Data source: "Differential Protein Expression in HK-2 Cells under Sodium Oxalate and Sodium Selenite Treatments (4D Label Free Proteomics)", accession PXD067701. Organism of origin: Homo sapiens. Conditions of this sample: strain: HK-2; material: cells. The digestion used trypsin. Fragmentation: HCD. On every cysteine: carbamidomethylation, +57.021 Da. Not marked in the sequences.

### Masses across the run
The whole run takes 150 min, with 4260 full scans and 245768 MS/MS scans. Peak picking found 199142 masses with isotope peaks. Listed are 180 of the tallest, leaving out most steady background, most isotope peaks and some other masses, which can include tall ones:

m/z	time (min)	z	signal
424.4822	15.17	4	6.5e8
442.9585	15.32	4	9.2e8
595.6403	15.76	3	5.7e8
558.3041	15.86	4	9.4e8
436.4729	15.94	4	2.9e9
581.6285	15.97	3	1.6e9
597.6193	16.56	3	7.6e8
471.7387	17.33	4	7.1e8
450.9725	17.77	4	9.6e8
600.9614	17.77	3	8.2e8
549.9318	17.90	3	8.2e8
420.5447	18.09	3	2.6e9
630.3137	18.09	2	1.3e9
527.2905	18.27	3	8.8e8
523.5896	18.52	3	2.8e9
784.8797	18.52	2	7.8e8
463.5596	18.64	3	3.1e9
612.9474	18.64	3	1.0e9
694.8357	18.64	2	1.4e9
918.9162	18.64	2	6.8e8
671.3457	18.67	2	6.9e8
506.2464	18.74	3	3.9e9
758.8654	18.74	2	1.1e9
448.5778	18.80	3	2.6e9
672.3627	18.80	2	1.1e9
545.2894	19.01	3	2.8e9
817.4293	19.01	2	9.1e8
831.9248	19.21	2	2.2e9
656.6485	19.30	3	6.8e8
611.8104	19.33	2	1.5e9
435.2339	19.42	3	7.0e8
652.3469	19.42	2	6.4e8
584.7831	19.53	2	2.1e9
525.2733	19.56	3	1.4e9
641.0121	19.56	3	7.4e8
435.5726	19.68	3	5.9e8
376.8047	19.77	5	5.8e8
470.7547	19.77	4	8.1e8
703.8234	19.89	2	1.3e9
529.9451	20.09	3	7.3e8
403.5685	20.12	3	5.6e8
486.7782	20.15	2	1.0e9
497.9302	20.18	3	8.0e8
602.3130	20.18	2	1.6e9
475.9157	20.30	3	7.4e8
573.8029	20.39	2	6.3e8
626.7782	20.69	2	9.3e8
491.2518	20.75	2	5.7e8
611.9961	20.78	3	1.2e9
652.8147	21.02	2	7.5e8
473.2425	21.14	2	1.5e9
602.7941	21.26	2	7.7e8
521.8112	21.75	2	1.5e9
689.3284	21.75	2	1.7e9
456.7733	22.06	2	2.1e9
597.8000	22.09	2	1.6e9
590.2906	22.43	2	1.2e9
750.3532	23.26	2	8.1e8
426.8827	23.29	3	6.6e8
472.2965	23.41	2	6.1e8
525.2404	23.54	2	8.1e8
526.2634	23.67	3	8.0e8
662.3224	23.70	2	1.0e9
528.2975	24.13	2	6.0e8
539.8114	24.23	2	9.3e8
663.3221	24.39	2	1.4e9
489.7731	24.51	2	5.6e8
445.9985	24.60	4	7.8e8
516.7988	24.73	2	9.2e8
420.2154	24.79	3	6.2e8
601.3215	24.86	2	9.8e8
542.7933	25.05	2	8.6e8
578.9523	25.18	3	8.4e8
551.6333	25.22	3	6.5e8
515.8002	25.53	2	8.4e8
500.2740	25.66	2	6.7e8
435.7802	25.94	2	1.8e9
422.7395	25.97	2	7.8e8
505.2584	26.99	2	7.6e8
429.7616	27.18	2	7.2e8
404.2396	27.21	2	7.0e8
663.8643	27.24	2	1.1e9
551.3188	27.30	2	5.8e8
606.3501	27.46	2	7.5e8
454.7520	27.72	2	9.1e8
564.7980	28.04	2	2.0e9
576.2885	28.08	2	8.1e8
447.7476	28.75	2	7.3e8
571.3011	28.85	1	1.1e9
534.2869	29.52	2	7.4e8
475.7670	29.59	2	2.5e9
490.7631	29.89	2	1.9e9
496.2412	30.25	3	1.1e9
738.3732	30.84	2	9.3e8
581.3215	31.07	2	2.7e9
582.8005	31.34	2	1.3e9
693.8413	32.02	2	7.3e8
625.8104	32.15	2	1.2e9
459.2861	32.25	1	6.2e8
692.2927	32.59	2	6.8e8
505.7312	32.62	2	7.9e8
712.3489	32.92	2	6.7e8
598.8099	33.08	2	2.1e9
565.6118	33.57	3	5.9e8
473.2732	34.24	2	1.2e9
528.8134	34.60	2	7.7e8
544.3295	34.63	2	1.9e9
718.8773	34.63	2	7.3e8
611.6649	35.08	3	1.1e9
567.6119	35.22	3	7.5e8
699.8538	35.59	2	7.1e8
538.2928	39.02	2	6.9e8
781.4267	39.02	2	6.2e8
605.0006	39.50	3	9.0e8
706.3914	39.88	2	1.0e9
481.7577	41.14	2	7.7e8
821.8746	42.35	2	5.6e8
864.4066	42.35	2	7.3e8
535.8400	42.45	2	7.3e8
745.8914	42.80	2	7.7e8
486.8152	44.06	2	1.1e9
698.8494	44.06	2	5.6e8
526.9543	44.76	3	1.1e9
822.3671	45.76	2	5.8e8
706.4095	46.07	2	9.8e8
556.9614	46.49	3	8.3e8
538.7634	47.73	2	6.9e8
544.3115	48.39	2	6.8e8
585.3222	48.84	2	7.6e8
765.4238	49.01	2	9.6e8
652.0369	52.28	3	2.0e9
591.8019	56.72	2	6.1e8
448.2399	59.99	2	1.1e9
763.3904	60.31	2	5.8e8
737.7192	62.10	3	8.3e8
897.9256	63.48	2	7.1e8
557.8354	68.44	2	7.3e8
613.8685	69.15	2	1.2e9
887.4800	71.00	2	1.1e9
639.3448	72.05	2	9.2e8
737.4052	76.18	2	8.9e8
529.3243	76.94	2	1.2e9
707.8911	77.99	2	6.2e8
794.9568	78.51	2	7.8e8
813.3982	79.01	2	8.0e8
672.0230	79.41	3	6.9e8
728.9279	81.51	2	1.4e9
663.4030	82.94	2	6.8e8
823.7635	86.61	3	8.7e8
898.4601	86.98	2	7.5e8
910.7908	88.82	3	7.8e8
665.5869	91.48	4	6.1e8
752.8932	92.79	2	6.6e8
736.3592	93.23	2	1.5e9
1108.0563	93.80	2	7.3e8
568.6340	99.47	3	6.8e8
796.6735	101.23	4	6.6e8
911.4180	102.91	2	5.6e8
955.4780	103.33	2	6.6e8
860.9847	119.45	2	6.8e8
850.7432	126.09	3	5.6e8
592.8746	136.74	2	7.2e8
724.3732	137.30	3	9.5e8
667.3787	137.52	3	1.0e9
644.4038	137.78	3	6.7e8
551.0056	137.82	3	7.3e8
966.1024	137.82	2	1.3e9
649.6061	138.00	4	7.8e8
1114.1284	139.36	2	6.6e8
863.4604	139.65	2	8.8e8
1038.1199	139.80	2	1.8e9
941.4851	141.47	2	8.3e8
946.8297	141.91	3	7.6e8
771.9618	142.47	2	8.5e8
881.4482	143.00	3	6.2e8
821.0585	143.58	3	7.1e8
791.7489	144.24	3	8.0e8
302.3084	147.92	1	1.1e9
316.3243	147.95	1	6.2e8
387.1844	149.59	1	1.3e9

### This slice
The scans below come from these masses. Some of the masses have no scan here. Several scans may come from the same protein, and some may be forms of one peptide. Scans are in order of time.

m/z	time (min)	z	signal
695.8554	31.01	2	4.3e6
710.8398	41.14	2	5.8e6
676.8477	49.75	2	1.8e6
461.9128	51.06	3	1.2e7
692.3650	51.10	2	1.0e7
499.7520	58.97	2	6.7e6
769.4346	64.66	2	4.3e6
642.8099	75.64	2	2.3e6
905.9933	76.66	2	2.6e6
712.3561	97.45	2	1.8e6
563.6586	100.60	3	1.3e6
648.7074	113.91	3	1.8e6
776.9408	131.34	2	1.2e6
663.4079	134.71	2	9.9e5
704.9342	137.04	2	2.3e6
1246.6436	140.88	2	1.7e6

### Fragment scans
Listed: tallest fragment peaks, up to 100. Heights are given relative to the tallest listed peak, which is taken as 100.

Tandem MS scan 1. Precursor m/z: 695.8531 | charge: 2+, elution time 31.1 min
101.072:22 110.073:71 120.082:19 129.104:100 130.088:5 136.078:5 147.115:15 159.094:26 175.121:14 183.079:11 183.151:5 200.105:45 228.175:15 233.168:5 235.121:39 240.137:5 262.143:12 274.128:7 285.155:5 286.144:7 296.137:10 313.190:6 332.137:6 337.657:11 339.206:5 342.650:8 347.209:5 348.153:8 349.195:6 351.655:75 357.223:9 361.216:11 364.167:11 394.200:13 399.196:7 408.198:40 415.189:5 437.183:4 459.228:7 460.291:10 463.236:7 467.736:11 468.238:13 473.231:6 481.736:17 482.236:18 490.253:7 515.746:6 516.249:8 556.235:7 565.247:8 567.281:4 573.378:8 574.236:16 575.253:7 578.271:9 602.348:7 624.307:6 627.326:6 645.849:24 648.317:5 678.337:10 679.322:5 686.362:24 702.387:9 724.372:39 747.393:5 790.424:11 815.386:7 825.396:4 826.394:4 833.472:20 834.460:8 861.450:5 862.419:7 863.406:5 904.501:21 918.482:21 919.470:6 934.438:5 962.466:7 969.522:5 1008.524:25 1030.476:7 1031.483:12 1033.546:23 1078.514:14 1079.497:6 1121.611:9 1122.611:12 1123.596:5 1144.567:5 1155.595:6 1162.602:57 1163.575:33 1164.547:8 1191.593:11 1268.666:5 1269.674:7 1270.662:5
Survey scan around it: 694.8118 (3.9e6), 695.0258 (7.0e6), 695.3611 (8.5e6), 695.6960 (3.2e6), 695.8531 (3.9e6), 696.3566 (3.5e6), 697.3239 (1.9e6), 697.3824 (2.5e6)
Fragment assignments: y1 147.115, y2 262.143, y3 361.216, y4 460.291, y6 602.348, y8 790.424, y9 861.450, y10 918.482, y11 1078.514, y12 1191.593, b2 200.105, b3 313.190, b4 473.231, b11 1030.476, y1-18 129.104, y1-17 130.088, b2-17 183.079, immonium Q 101.072
Rank 1: AQLCGAGMAAVVDK
ID confidence: 90%
Protein: Hexokinase-1 (HK1, P19367)

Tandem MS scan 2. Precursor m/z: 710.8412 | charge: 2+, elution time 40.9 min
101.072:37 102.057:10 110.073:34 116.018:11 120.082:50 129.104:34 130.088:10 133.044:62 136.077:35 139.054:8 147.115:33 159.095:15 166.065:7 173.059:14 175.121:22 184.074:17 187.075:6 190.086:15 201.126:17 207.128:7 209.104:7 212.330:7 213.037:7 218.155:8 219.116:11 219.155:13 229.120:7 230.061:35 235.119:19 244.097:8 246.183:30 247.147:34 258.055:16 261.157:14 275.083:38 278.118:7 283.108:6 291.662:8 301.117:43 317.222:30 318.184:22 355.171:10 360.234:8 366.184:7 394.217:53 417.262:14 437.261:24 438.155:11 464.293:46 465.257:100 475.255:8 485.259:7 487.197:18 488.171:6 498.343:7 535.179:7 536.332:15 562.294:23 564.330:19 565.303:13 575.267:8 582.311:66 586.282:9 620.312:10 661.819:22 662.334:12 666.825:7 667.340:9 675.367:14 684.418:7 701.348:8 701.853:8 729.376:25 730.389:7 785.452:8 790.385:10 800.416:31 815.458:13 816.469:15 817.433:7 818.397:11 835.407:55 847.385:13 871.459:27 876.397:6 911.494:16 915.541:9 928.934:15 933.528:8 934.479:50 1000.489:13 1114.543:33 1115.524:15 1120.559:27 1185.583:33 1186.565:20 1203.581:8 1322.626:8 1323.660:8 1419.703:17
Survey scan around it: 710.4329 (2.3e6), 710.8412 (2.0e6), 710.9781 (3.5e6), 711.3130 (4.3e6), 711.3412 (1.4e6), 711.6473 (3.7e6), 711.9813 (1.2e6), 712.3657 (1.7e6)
Fragment assignments: y1 147.115, y2 261.157, y3 360.234, y4 475.255, y5 562.294, y6 675.367, y7 835.407, y8 934.479, y9 1120.559, b2 173.059, b3 301.117, b4 487.197, y1-18 129.104, y1-17 130.088, b3-18 283.108, immonium Q 101.072, immonium C(cam) 133.044, immonium W 159.095
Rank 1: DGQWVCISDVNK
ID confidence: 99%
Protein: Protein SEC13 homolog (SEC13, P55735)

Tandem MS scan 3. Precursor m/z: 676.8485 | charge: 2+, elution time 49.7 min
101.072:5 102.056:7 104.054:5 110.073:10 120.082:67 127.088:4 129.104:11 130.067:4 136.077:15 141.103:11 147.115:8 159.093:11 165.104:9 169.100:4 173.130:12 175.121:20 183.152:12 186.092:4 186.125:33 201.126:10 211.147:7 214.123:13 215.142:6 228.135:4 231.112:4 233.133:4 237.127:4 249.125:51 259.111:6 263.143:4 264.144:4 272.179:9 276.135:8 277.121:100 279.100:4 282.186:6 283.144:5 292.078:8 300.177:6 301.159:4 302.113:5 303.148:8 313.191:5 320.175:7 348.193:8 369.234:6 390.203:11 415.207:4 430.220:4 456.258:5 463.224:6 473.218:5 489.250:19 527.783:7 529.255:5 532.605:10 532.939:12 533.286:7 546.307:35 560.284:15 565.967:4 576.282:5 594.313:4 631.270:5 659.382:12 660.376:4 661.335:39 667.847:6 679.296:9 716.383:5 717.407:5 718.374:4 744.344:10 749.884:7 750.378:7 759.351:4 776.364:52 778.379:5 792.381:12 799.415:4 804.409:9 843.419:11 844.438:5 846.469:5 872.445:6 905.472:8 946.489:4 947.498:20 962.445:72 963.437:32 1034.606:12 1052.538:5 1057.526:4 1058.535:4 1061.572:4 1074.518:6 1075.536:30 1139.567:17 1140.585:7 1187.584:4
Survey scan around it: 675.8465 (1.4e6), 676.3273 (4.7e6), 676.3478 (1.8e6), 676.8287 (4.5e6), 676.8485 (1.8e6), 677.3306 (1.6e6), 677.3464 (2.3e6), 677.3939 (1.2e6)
Fragment assignments: y1 147.115, y4 348.193, y5 463.224, y7 679.296, y8 792.381, y9 905.472, y10 1052.538, y11 1139.567, b2 214.123, b3 301.159, y1-18 129.104, b3-18 283.144, a2 186.125, p-18(2+) 667.847, immonium E 102.056, immonium F 120.082
Rank 1: NVSFLLSEDGSGK
ID confidence: 98%
Protein: Hexokinase-1 (HK1, P19367)

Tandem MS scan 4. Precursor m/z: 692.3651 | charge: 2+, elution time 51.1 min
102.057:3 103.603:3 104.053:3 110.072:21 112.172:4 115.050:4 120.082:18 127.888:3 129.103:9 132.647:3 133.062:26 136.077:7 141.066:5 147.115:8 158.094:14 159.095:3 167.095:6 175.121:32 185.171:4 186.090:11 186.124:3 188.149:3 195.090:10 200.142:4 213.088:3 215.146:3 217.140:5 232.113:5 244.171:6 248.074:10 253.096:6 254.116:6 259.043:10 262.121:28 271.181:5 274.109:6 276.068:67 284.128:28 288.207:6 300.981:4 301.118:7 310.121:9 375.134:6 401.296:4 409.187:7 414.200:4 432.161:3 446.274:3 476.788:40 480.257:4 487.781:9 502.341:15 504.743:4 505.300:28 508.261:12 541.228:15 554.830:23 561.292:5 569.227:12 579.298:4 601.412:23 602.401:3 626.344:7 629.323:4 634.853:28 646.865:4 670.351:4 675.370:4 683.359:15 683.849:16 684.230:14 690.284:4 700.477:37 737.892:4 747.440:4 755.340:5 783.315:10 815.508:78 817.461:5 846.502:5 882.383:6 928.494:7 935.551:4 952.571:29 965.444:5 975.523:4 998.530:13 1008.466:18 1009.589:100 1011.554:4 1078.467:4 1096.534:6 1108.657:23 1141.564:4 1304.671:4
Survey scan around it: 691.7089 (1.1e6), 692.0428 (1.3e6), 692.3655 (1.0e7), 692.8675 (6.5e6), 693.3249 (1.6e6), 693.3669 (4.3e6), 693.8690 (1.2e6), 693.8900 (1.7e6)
Fragment assignments: y1 175.121, y2 288.207, y3 401.296, y4 502.341, y5 601.412, y6 700.477, y7 815.508, y8 952.571, y8(2+) 476.788, y9 1009.589, y9(2+) 505.300, y10 1108.657, y10(2+) 554.830, y11(2+) 634.853, b2 276.068, b3 375.134, b4 432.161, b5 569.227, b7 783.315, b8 882.383, b10 1096.534, y1-17 158.094, y2-17 271.181, y8-17 935.551, y11-17(2+) 626.344, a2 248.074, a5 541.228, p-18(2+) 683.359, p-17(2+) 683.849, internal-GH-28 167.095, internal-GH 195.090, internal-HD 253.096, internal-VGHD 409.187, immonium H 110.072
Rank 1: DCVGHDVVTLLR
ID confidence: 99%
Protein: Hexokinase-1 (HK1, P19367)

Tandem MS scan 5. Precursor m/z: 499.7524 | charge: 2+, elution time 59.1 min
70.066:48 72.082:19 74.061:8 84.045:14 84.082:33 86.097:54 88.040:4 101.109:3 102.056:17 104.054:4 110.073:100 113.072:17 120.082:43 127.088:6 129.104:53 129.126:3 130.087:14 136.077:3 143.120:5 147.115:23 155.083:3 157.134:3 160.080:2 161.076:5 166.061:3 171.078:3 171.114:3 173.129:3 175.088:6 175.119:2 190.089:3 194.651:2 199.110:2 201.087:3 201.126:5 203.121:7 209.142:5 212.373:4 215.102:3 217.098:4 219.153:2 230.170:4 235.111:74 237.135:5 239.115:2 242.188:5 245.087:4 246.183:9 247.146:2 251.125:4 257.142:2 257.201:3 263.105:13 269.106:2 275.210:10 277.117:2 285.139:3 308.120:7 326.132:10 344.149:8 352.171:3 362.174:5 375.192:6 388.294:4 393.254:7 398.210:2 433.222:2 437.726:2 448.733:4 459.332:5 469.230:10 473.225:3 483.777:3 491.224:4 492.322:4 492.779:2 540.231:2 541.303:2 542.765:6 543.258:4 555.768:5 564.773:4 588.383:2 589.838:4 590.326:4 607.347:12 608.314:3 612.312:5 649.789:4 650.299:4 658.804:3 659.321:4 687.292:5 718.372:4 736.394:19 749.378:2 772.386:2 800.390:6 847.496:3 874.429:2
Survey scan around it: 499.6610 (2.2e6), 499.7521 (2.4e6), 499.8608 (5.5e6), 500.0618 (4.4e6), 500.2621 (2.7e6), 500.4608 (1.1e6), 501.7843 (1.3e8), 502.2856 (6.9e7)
Fragment assignments: y1 147.115, y2 246.183, y3 393.254, y4 492.322, y5 607.347, y6 736.394, b2 263.105, y1-18 129.104, y1-17 130.087, y5-17 590.326, a1 88.040, a2 235.111, internal-EDV 344.149, internal-DVF 362.174, immonium V 72.082, immonium E-18 84.045, immonium K-17 84.082, immonium K 101.109, immonium E 102.056, immonium F 120.082
Rank 1: DFEDVFVK
ID confidence: 95%
Protein: NADH dehydrogenase [ubiquinone] 1 alpha subcomplex subunit 9, mitochondrial (NDUFA9, Q16795)

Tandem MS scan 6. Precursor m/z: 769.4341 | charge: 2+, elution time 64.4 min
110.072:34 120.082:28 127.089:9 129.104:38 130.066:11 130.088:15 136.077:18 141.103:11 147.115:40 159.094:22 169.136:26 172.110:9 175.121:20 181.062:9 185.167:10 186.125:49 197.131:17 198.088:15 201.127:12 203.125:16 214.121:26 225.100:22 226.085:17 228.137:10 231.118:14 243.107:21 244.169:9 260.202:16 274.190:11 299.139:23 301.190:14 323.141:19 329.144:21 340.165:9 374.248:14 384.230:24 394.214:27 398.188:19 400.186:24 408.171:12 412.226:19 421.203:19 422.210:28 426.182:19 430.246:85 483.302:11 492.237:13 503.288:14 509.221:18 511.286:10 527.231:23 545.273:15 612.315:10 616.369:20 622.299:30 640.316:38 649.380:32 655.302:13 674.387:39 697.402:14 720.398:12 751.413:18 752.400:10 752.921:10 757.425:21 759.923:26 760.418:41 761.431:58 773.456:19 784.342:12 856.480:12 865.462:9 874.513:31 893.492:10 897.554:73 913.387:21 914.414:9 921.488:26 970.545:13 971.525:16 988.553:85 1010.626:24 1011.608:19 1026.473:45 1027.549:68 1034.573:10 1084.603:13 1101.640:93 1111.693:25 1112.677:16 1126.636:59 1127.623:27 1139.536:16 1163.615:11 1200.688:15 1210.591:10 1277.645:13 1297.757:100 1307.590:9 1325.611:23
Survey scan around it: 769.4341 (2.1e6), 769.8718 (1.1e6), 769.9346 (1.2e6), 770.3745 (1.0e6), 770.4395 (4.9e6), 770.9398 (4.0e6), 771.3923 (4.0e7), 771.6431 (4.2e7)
Fragment assignments: y1 175.121, y4 430.246, y5 545.273, y7 757.425, y9 970.545, y10 1027.549, y11 1126.636, y14(2+) 697.402, b4 299.139, b5 412.226, b6 511.286, b5-18 394.214, a3 214.121, a5 384.230, a6 483.302, p-18(2+) 760.418
Rank 1: SGPGIVGNVLVDPSAR
ID confidence: 99%
Protein: Mannose-1-phosphate guanylyltransferase catalytic subunit beta (GMPPB, Q9Y5P6)

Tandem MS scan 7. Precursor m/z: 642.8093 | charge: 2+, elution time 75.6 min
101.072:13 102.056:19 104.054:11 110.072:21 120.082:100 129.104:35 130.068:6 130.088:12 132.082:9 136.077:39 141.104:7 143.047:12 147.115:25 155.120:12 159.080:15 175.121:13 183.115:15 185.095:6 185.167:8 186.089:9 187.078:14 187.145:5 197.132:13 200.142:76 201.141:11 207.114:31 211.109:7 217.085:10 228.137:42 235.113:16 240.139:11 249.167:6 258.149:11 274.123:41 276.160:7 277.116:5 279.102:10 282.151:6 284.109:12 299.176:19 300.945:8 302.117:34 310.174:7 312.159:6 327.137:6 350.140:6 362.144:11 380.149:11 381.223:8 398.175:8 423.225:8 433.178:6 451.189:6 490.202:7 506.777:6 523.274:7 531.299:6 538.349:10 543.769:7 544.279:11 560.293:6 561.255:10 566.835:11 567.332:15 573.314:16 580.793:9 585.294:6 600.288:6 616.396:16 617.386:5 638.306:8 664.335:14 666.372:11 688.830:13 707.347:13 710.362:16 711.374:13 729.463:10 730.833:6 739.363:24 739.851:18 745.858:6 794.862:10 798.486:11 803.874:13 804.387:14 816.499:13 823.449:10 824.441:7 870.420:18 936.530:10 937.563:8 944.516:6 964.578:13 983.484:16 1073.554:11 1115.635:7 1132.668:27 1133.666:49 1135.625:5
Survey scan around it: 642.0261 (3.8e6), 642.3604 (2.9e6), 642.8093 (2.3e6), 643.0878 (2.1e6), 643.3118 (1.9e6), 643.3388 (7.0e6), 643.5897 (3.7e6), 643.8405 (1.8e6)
Fragment assignments: y1 147.115, y2 310.174, y3 381.223, y4 544.279, y5 707.347, y6 870.420, y7 983.484, y8(2+) 585.294, b2 302.117, y1-18 129.104, y1-17 130.088, b2-18 284.109, a2 274.123, immonium Y 136.077
Rank 1: DWLYYYAYK
ID confidence: 95%
Protein: Sterol O-acyltransferase 1 (SOAT1, P35610)

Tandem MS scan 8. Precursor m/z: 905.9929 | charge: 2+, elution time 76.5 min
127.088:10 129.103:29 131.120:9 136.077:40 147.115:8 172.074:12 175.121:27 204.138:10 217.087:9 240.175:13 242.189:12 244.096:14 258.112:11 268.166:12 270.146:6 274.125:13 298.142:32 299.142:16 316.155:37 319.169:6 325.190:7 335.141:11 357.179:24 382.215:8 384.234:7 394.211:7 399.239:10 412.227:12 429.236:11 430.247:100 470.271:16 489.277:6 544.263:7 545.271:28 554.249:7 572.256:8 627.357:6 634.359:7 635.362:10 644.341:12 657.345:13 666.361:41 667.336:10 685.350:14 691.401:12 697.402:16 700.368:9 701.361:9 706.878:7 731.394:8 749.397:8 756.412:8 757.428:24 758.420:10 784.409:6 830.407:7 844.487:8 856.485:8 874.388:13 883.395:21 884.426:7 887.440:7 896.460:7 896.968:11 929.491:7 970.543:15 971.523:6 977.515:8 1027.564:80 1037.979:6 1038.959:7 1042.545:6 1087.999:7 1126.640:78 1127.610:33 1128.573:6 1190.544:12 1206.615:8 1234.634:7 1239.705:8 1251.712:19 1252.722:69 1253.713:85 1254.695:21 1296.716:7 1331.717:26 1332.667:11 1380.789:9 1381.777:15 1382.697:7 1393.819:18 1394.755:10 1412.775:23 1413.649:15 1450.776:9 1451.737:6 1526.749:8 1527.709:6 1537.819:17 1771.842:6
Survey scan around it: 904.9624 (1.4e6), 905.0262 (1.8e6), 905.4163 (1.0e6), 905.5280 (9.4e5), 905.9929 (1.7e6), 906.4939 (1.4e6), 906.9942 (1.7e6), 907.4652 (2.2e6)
Compared with scan 6, the neutral mass is about 273.12 Da heavier. The peaks in common include that scan's y1, y4, y5, y7, y9, y10, y11 and y14(2+). Shifted by that mass: scan 6's b4 to 572.256 (b6 here), b5 to 685.350 (b7 here), b6 to 784.409 (b8 here).
Fragment assignments: y1 175.121, y4 430.247, y5 545.271, y6 644.341, y7 757.428, y8 856.485, y9 970.543, y10 1027.564, y11 1126.640, y12 1239.705, y13 1296.716, y14 1393.819, y14(2+) 697.402, y16 1537.819, b2 274.125, b6 572.256, b7 685.350, b8 784.409, y4-18 412.227, b6-18 554.249, b7-18 667.336, a6 544.263, a7 657.345, a8 756.412, p-18(2+) 896.968, internal-PGI 268.166, internal-GPGI 325.190
Rank 1: LCSGPGIVGNVLVDPSAR
ID confidence: 99%
Protein: Mannose-1-phosphate guanylyltransferase catalytic subunit beta (GMPPB, Q9Y5P6)

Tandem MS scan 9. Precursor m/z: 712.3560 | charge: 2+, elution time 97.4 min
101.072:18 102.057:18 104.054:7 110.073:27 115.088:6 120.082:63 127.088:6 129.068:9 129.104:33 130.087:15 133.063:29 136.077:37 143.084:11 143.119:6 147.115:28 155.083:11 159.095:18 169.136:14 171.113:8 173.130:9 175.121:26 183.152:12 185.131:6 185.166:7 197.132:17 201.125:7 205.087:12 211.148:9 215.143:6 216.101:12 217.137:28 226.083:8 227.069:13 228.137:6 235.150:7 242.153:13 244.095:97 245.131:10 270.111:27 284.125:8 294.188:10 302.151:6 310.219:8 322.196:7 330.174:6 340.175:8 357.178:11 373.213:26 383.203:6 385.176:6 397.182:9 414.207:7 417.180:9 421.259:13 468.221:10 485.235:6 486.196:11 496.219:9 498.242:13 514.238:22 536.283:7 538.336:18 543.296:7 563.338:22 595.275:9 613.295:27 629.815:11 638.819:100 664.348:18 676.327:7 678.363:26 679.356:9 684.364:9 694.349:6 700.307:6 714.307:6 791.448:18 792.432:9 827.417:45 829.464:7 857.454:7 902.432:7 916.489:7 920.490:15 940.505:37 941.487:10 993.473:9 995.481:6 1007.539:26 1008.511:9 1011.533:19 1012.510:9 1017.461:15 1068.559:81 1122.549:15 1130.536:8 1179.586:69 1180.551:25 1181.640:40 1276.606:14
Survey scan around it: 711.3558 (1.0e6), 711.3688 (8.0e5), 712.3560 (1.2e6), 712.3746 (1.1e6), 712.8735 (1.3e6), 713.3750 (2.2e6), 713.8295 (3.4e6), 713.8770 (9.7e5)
Fragment assignments: y1 175.121, y2 322.196, y4 563.338, y5 678.363, y6 791.448, y7 920.490, y8 1007.539, y9 1122.549, y10 1179.586, y11 1276.606, y11(2+) 638.819, b2 245.131, b3 302.151, b4 417.180, y11-18(2+) 629.815, b5-18 486.196, a2 217.137, internal-PGD 270.111, internal-IDQ 357.178, immonium Q 101.072, immonium E 102.057, immonium F 120.082
Rank 1: FPGDSEIDQLFR
ID confidence: 99%
Protein: Cyclin-dependent kinase 2 (CDK2, P24941) (or a close relative)

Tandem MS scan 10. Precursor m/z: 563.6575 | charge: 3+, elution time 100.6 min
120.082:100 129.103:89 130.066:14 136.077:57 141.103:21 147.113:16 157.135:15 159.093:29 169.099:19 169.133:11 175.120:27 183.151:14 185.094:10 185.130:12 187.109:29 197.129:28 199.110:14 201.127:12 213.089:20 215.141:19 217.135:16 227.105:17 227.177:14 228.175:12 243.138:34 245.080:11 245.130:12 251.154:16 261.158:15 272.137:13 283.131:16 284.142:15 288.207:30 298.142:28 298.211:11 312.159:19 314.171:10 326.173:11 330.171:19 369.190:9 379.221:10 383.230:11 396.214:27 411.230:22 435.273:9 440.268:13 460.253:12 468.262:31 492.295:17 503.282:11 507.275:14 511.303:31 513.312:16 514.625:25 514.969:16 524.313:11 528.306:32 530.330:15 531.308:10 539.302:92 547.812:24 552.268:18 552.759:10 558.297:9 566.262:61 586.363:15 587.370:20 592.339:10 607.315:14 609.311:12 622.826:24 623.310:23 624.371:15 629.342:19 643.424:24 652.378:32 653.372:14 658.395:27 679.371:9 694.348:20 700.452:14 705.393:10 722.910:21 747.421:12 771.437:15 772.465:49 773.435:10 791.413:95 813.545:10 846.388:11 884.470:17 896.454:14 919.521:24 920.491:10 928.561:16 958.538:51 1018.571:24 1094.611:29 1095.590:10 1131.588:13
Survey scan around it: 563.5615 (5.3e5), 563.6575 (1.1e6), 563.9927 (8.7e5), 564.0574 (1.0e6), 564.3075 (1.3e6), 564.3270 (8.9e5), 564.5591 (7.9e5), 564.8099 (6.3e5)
Fragment assignments: y1 175.120, y4 492.295, y5 607.315, y6 694.348, y7 791.413, y7(2+) 396.214, y8 919.521, y8(2+) 460.253, y9 1018.571, y12(2+) 658.395, y13(2+) 722.910, y14(2+) 771.437, b2 245.130, b5 558.297, b6-18 653.372, a2 217.135, internal-PEA 298.142, internal-EAI 314.171, internal-PEAII 524.313, immonium F 120.082
Rank 1: FPEAIIVKPSDIFGR
ID confidence: 99%
Protein: NADH dehydrogenase [ubiquinone] 1 alpha subcomplex subunit 9, mitochondrial (NDUFA9, Q16795)

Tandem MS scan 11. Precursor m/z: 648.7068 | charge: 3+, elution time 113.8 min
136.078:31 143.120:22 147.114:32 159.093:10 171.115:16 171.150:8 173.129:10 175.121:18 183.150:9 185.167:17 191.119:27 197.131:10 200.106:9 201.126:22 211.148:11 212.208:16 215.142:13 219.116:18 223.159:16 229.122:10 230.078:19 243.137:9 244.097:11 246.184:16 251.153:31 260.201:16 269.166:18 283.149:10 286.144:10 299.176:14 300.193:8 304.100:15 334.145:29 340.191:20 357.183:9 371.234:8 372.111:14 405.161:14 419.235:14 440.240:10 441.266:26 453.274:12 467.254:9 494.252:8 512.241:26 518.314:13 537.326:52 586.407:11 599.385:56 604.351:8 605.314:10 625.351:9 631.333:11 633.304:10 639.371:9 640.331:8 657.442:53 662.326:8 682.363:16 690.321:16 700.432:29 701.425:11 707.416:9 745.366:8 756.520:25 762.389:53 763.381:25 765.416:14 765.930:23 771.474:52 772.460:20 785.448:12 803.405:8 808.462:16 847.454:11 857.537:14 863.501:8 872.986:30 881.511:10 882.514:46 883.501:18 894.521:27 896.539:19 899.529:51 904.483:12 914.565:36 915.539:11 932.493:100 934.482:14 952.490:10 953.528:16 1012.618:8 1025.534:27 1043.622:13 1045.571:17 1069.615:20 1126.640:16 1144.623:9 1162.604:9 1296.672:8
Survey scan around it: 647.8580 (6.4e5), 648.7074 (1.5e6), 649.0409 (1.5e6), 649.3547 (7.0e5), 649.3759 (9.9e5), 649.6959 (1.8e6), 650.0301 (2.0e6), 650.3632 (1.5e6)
Fragment assignments: y1 147.114, y2 260.201, y5 599.385, y5(2+) 300.193, y6 700.432, y7 771.474, y8 899.529, y9 1012.618, b2 251.153, b5 518.314, b7 762.389, b9 932.493, b10 1045.571, y3-18 371.234, y8-18 881.511, y8-17 882.514, y8-18(2+) 441.266, a2 223.159, internal-DLG 286.144, internal-GIQ 299.176, internal-PLE 340.191, internal-PLEL 453.274, internal-PGLED 512.241
Rank 1: HLPGLEDLGIQATPLELK
ID confidence: 99%
Protein: NADH dehydrogenase [ubiquinone] 1 alpha subcomplex subunit 9, mitochondrial (NDUFA9, Q16795)

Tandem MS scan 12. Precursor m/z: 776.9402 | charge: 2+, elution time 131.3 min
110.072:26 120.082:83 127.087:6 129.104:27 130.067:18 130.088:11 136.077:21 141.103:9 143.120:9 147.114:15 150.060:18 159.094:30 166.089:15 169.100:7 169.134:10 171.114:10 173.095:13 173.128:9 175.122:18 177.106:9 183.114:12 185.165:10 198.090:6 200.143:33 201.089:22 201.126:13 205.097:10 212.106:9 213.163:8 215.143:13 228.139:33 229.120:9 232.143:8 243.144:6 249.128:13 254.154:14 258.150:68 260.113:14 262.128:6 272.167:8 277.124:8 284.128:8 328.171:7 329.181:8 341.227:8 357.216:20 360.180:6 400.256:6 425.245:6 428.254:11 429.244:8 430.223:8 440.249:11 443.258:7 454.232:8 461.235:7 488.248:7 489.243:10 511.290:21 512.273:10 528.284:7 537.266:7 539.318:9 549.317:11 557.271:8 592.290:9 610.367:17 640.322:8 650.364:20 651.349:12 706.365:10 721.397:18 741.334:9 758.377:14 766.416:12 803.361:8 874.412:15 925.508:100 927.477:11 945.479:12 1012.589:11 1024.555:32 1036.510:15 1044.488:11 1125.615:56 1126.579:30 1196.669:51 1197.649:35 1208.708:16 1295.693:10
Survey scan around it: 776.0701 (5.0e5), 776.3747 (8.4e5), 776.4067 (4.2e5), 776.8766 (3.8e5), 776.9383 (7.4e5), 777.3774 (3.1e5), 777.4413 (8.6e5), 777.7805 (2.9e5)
Fragment assignments: y1 175.122, y2 232.143, y5 549.317, y6 650.364, y7 721.397, y9 925.508, y10 1024.555, y11 1125.615, y12 1196.669, y13 1295.693, b3 258.150, b4 357.216, b5 428.254, b6-18 511.290, b7-18 610.367, a5 400.256, immonium F 120.082
Rank 1: SGIVATVFGATGFLGR
ID confidence: 99%
Protein: NADH dehydrogenase [ubiquinone] 1 alpha subcomplex subunit 9, mitochondrial (NDUFA9, Q16795)

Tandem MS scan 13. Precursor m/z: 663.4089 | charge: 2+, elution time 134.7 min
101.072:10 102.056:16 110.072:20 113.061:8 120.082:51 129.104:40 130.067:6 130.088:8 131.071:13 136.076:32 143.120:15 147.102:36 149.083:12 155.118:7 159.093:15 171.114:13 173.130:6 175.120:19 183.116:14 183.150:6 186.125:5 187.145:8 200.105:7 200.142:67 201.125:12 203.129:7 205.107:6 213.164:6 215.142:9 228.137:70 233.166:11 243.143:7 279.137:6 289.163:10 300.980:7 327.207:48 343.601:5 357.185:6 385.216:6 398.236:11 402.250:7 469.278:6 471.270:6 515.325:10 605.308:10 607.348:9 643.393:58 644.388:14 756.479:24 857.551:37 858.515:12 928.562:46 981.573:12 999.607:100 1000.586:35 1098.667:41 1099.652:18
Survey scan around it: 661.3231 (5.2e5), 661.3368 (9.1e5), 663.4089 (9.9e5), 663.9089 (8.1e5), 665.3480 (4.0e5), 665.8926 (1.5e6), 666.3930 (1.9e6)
Fragment assignments: y1 175.120, y2 289.163, y3 402.250, y4 515.325, y6 643.393, y7 756.479, y9 928.562, y10 999.607, y11 1098.667, b2 228.137, b3 327.207, b4 398.236, b5 469.278, y3-17 385.216, y10-18 981.573, a2 200.142, internal-VA-28 143.120, internal-VA 171.114, internal-TL-28 187.145, internal-TL 215.142
Rank 1: NLVAATLGAILNR
ID confidence: 99%
Protein: Hexokinase-1 (HK1, P19367)

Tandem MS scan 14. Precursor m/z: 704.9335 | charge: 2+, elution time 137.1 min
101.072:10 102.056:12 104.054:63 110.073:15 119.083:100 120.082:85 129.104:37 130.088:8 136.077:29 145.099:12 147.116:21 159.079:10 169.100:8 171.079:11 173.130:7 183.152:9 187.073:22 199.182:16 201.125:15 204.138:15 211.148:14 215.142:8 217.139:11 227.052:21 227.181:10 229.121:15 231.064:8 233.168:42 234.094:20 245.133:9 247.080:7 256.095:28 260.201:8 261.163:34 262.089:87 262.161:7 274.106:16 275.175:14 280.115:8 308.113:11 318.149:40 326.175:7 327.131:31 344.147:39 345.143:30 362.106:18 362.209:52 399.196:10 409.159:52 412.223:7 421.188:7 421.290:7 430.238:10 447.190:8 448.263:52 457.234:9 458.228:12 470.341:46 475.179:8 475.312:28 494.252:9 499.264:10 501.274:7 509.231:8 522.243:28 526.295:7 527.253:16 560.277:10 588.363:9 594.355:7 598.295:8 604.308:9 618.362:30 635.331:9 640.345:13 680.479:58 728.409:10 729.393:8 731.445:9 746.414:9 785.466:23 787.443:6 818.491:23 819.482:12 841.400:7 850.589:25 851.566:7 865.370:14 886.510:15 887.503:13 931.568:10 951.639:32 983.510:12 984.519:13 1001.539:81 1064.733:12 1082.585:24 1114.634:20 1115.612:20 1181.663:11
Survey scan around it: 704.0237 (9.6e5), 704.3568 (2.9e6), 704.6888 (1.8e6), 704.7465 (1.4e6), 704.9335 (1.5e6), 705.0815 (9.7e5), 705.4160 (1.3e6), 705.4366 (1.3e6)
Fragment assignments: y1 147.116, y2 260.201, y4 470.341, y6 680.479, y8 850.589, y9 951.639, y10 1064.733, b2 187.073, b3 274.106, b4 345.143, b5 458.228, b8 729.393, y1-18 129.104, y1-17 130.088, b3-18 256.095, b4-18 327.131, b7-18 598.295, a2 159.079, a5 430.238
Rank 1: DASALTGIPLPLIK
ID confidence: 99%
Protein: Cyclin-dependent kinase 2 (CDK2, P24941)

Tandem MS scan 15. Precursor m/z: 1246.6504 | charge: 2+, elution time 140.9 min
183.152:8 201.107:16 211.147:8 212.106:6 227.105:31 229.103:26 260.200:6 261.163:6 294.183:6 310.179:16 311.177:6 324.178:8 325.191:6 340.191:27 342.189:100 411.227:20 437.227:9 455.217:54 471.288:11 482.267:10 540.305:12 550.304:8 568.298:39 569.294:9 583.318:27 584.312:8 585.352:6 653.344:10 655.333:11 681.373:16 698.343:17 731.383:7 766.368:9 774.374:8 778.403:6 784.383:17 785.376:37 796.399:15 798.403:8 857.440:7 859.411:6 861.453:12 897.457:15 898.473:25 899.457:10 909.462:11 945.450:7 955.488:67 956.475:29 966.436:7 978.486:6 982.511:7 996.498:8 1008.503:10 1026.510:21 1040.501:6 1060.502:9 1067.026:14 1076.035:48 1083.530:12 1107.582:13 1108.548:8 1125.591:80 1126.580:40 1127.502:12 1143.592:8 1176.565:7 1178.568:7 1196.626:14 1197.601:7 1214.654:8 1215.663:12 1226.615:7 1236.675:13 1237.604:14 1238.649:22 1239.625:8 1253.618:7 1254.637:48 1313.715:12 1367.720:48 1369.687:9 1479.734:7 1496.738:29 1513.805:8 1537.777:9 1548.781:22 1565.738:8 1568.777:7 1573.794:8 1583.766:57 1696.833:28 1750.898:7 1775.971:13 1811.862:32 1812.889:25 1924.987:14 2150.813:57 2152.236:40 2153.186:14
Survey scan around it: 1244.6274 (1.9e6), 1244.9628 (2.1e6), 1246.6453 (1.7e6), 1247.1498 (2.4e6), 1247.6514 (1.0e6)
Fragment assignments: y2 310.179, y3 411.227, y4 482.267, y5 583.318, y6 698.343, y7 785.376, y8 898.473, y9 955.488, y11 1125.591, y12 1254.637, y13 1367.720, y14 1496.738, y15 1583.766, y18 1924.987, y20(2+) 1076.035, b2 229.103, b3 342.189, b6 681.373, b7 796.399, b9 996.498, b11 1238.649, b14 1537.777, y11-18 1107.582, y11-17 1108.548, y12-17 1237.604, y14-17 1479.734, y17-18(2+) 897.457, y20-18(2+) 1067.026, b3-18 324.178, b7-18 778.403, b9-18 978.486, a2 201.107, internal-PI-28 183.152, internal-PI 211.147, internal-PE 227.105, internal-IPE 340.191, internal-PELD 455.217, internal-PELDLS 655.333
Rank 1: MPIPELDLSELEGLGLSDTATYK
ID confidence: 99%
Protein: Protein AF1q (MLLT11, Q13015)

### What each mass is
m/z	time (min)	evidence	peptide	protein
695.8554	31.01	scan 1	AQLCGAGMAAVVDK	HK1
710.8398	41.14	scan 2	DGQWVCISDVNK	SEC13
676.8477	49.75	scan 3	NVSFLLSEDGSGK	HK1
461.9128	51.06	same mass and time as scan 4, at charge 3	DCVGHDVVTLLR	HK1
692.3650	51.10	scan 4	DCVGHDVVTLLR	HK1
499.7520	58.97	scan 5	DFEDVFVK	NDUFA9
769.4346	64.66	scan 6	SGPGIVGNVLVDPSAR	GMPPB
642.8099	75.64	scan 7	DWLYYYAYK	SOAT1
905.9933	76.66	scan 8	LCSGPGIVGNVLVDPSAR	GMPPB
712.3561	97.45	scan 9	FPGDSEIDQLFR	CDK2 (or a close relative)
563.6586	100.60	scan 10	FPEAIIVKPSDIFGR	NDUFA9
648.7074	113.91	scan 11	HLPGLEDLGIQATPLELK	NDUFA9
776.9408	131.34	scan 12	SGIVATVFGATGFLGR	NDUFA9
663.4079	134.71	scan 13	NLVAATLGAILNR	HK1
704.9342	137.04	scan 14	DASALTGIPLPLIK	CDK2
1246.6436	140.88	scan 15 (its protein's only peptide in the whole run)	MPIPELDLSELEGLGLSDTATYK	MLLT11 (rests on one peptide)

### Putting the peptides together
- Scans 1, 3, 4 and 13: 4 peptides of Hexokinase-1 (HK1, P19367). These scans cover residues 384-396, 627-638, 831-844 and 887-899 of its 917 residues.
- Scans 5, 10, 11 and 12: 4 peptides of NADH dehydrogenase [ubiquinone] 1 alpha subcomplex subunit 9, mitochondrial (NDUFA9, Q16795). These scans cover residues 52-67, 140-147, 195-209 and 331-348 of its 377 residues.
- Scans 6 and 8: 2 peptides of Mannose-1-phosphate guanylyltransferase catalytic subunit beta (GMPPB, Q9Y5P6). These scans cover residues 244-261 of its 360 residues.
- Scans 9 and 14: 2 peptides of Cyclin-dependent kinase 2 (CDK2, P24941). These scans cover residues 92-105 and 203-214 of its 298 residues. 1 of the peptides could also come from a close relative.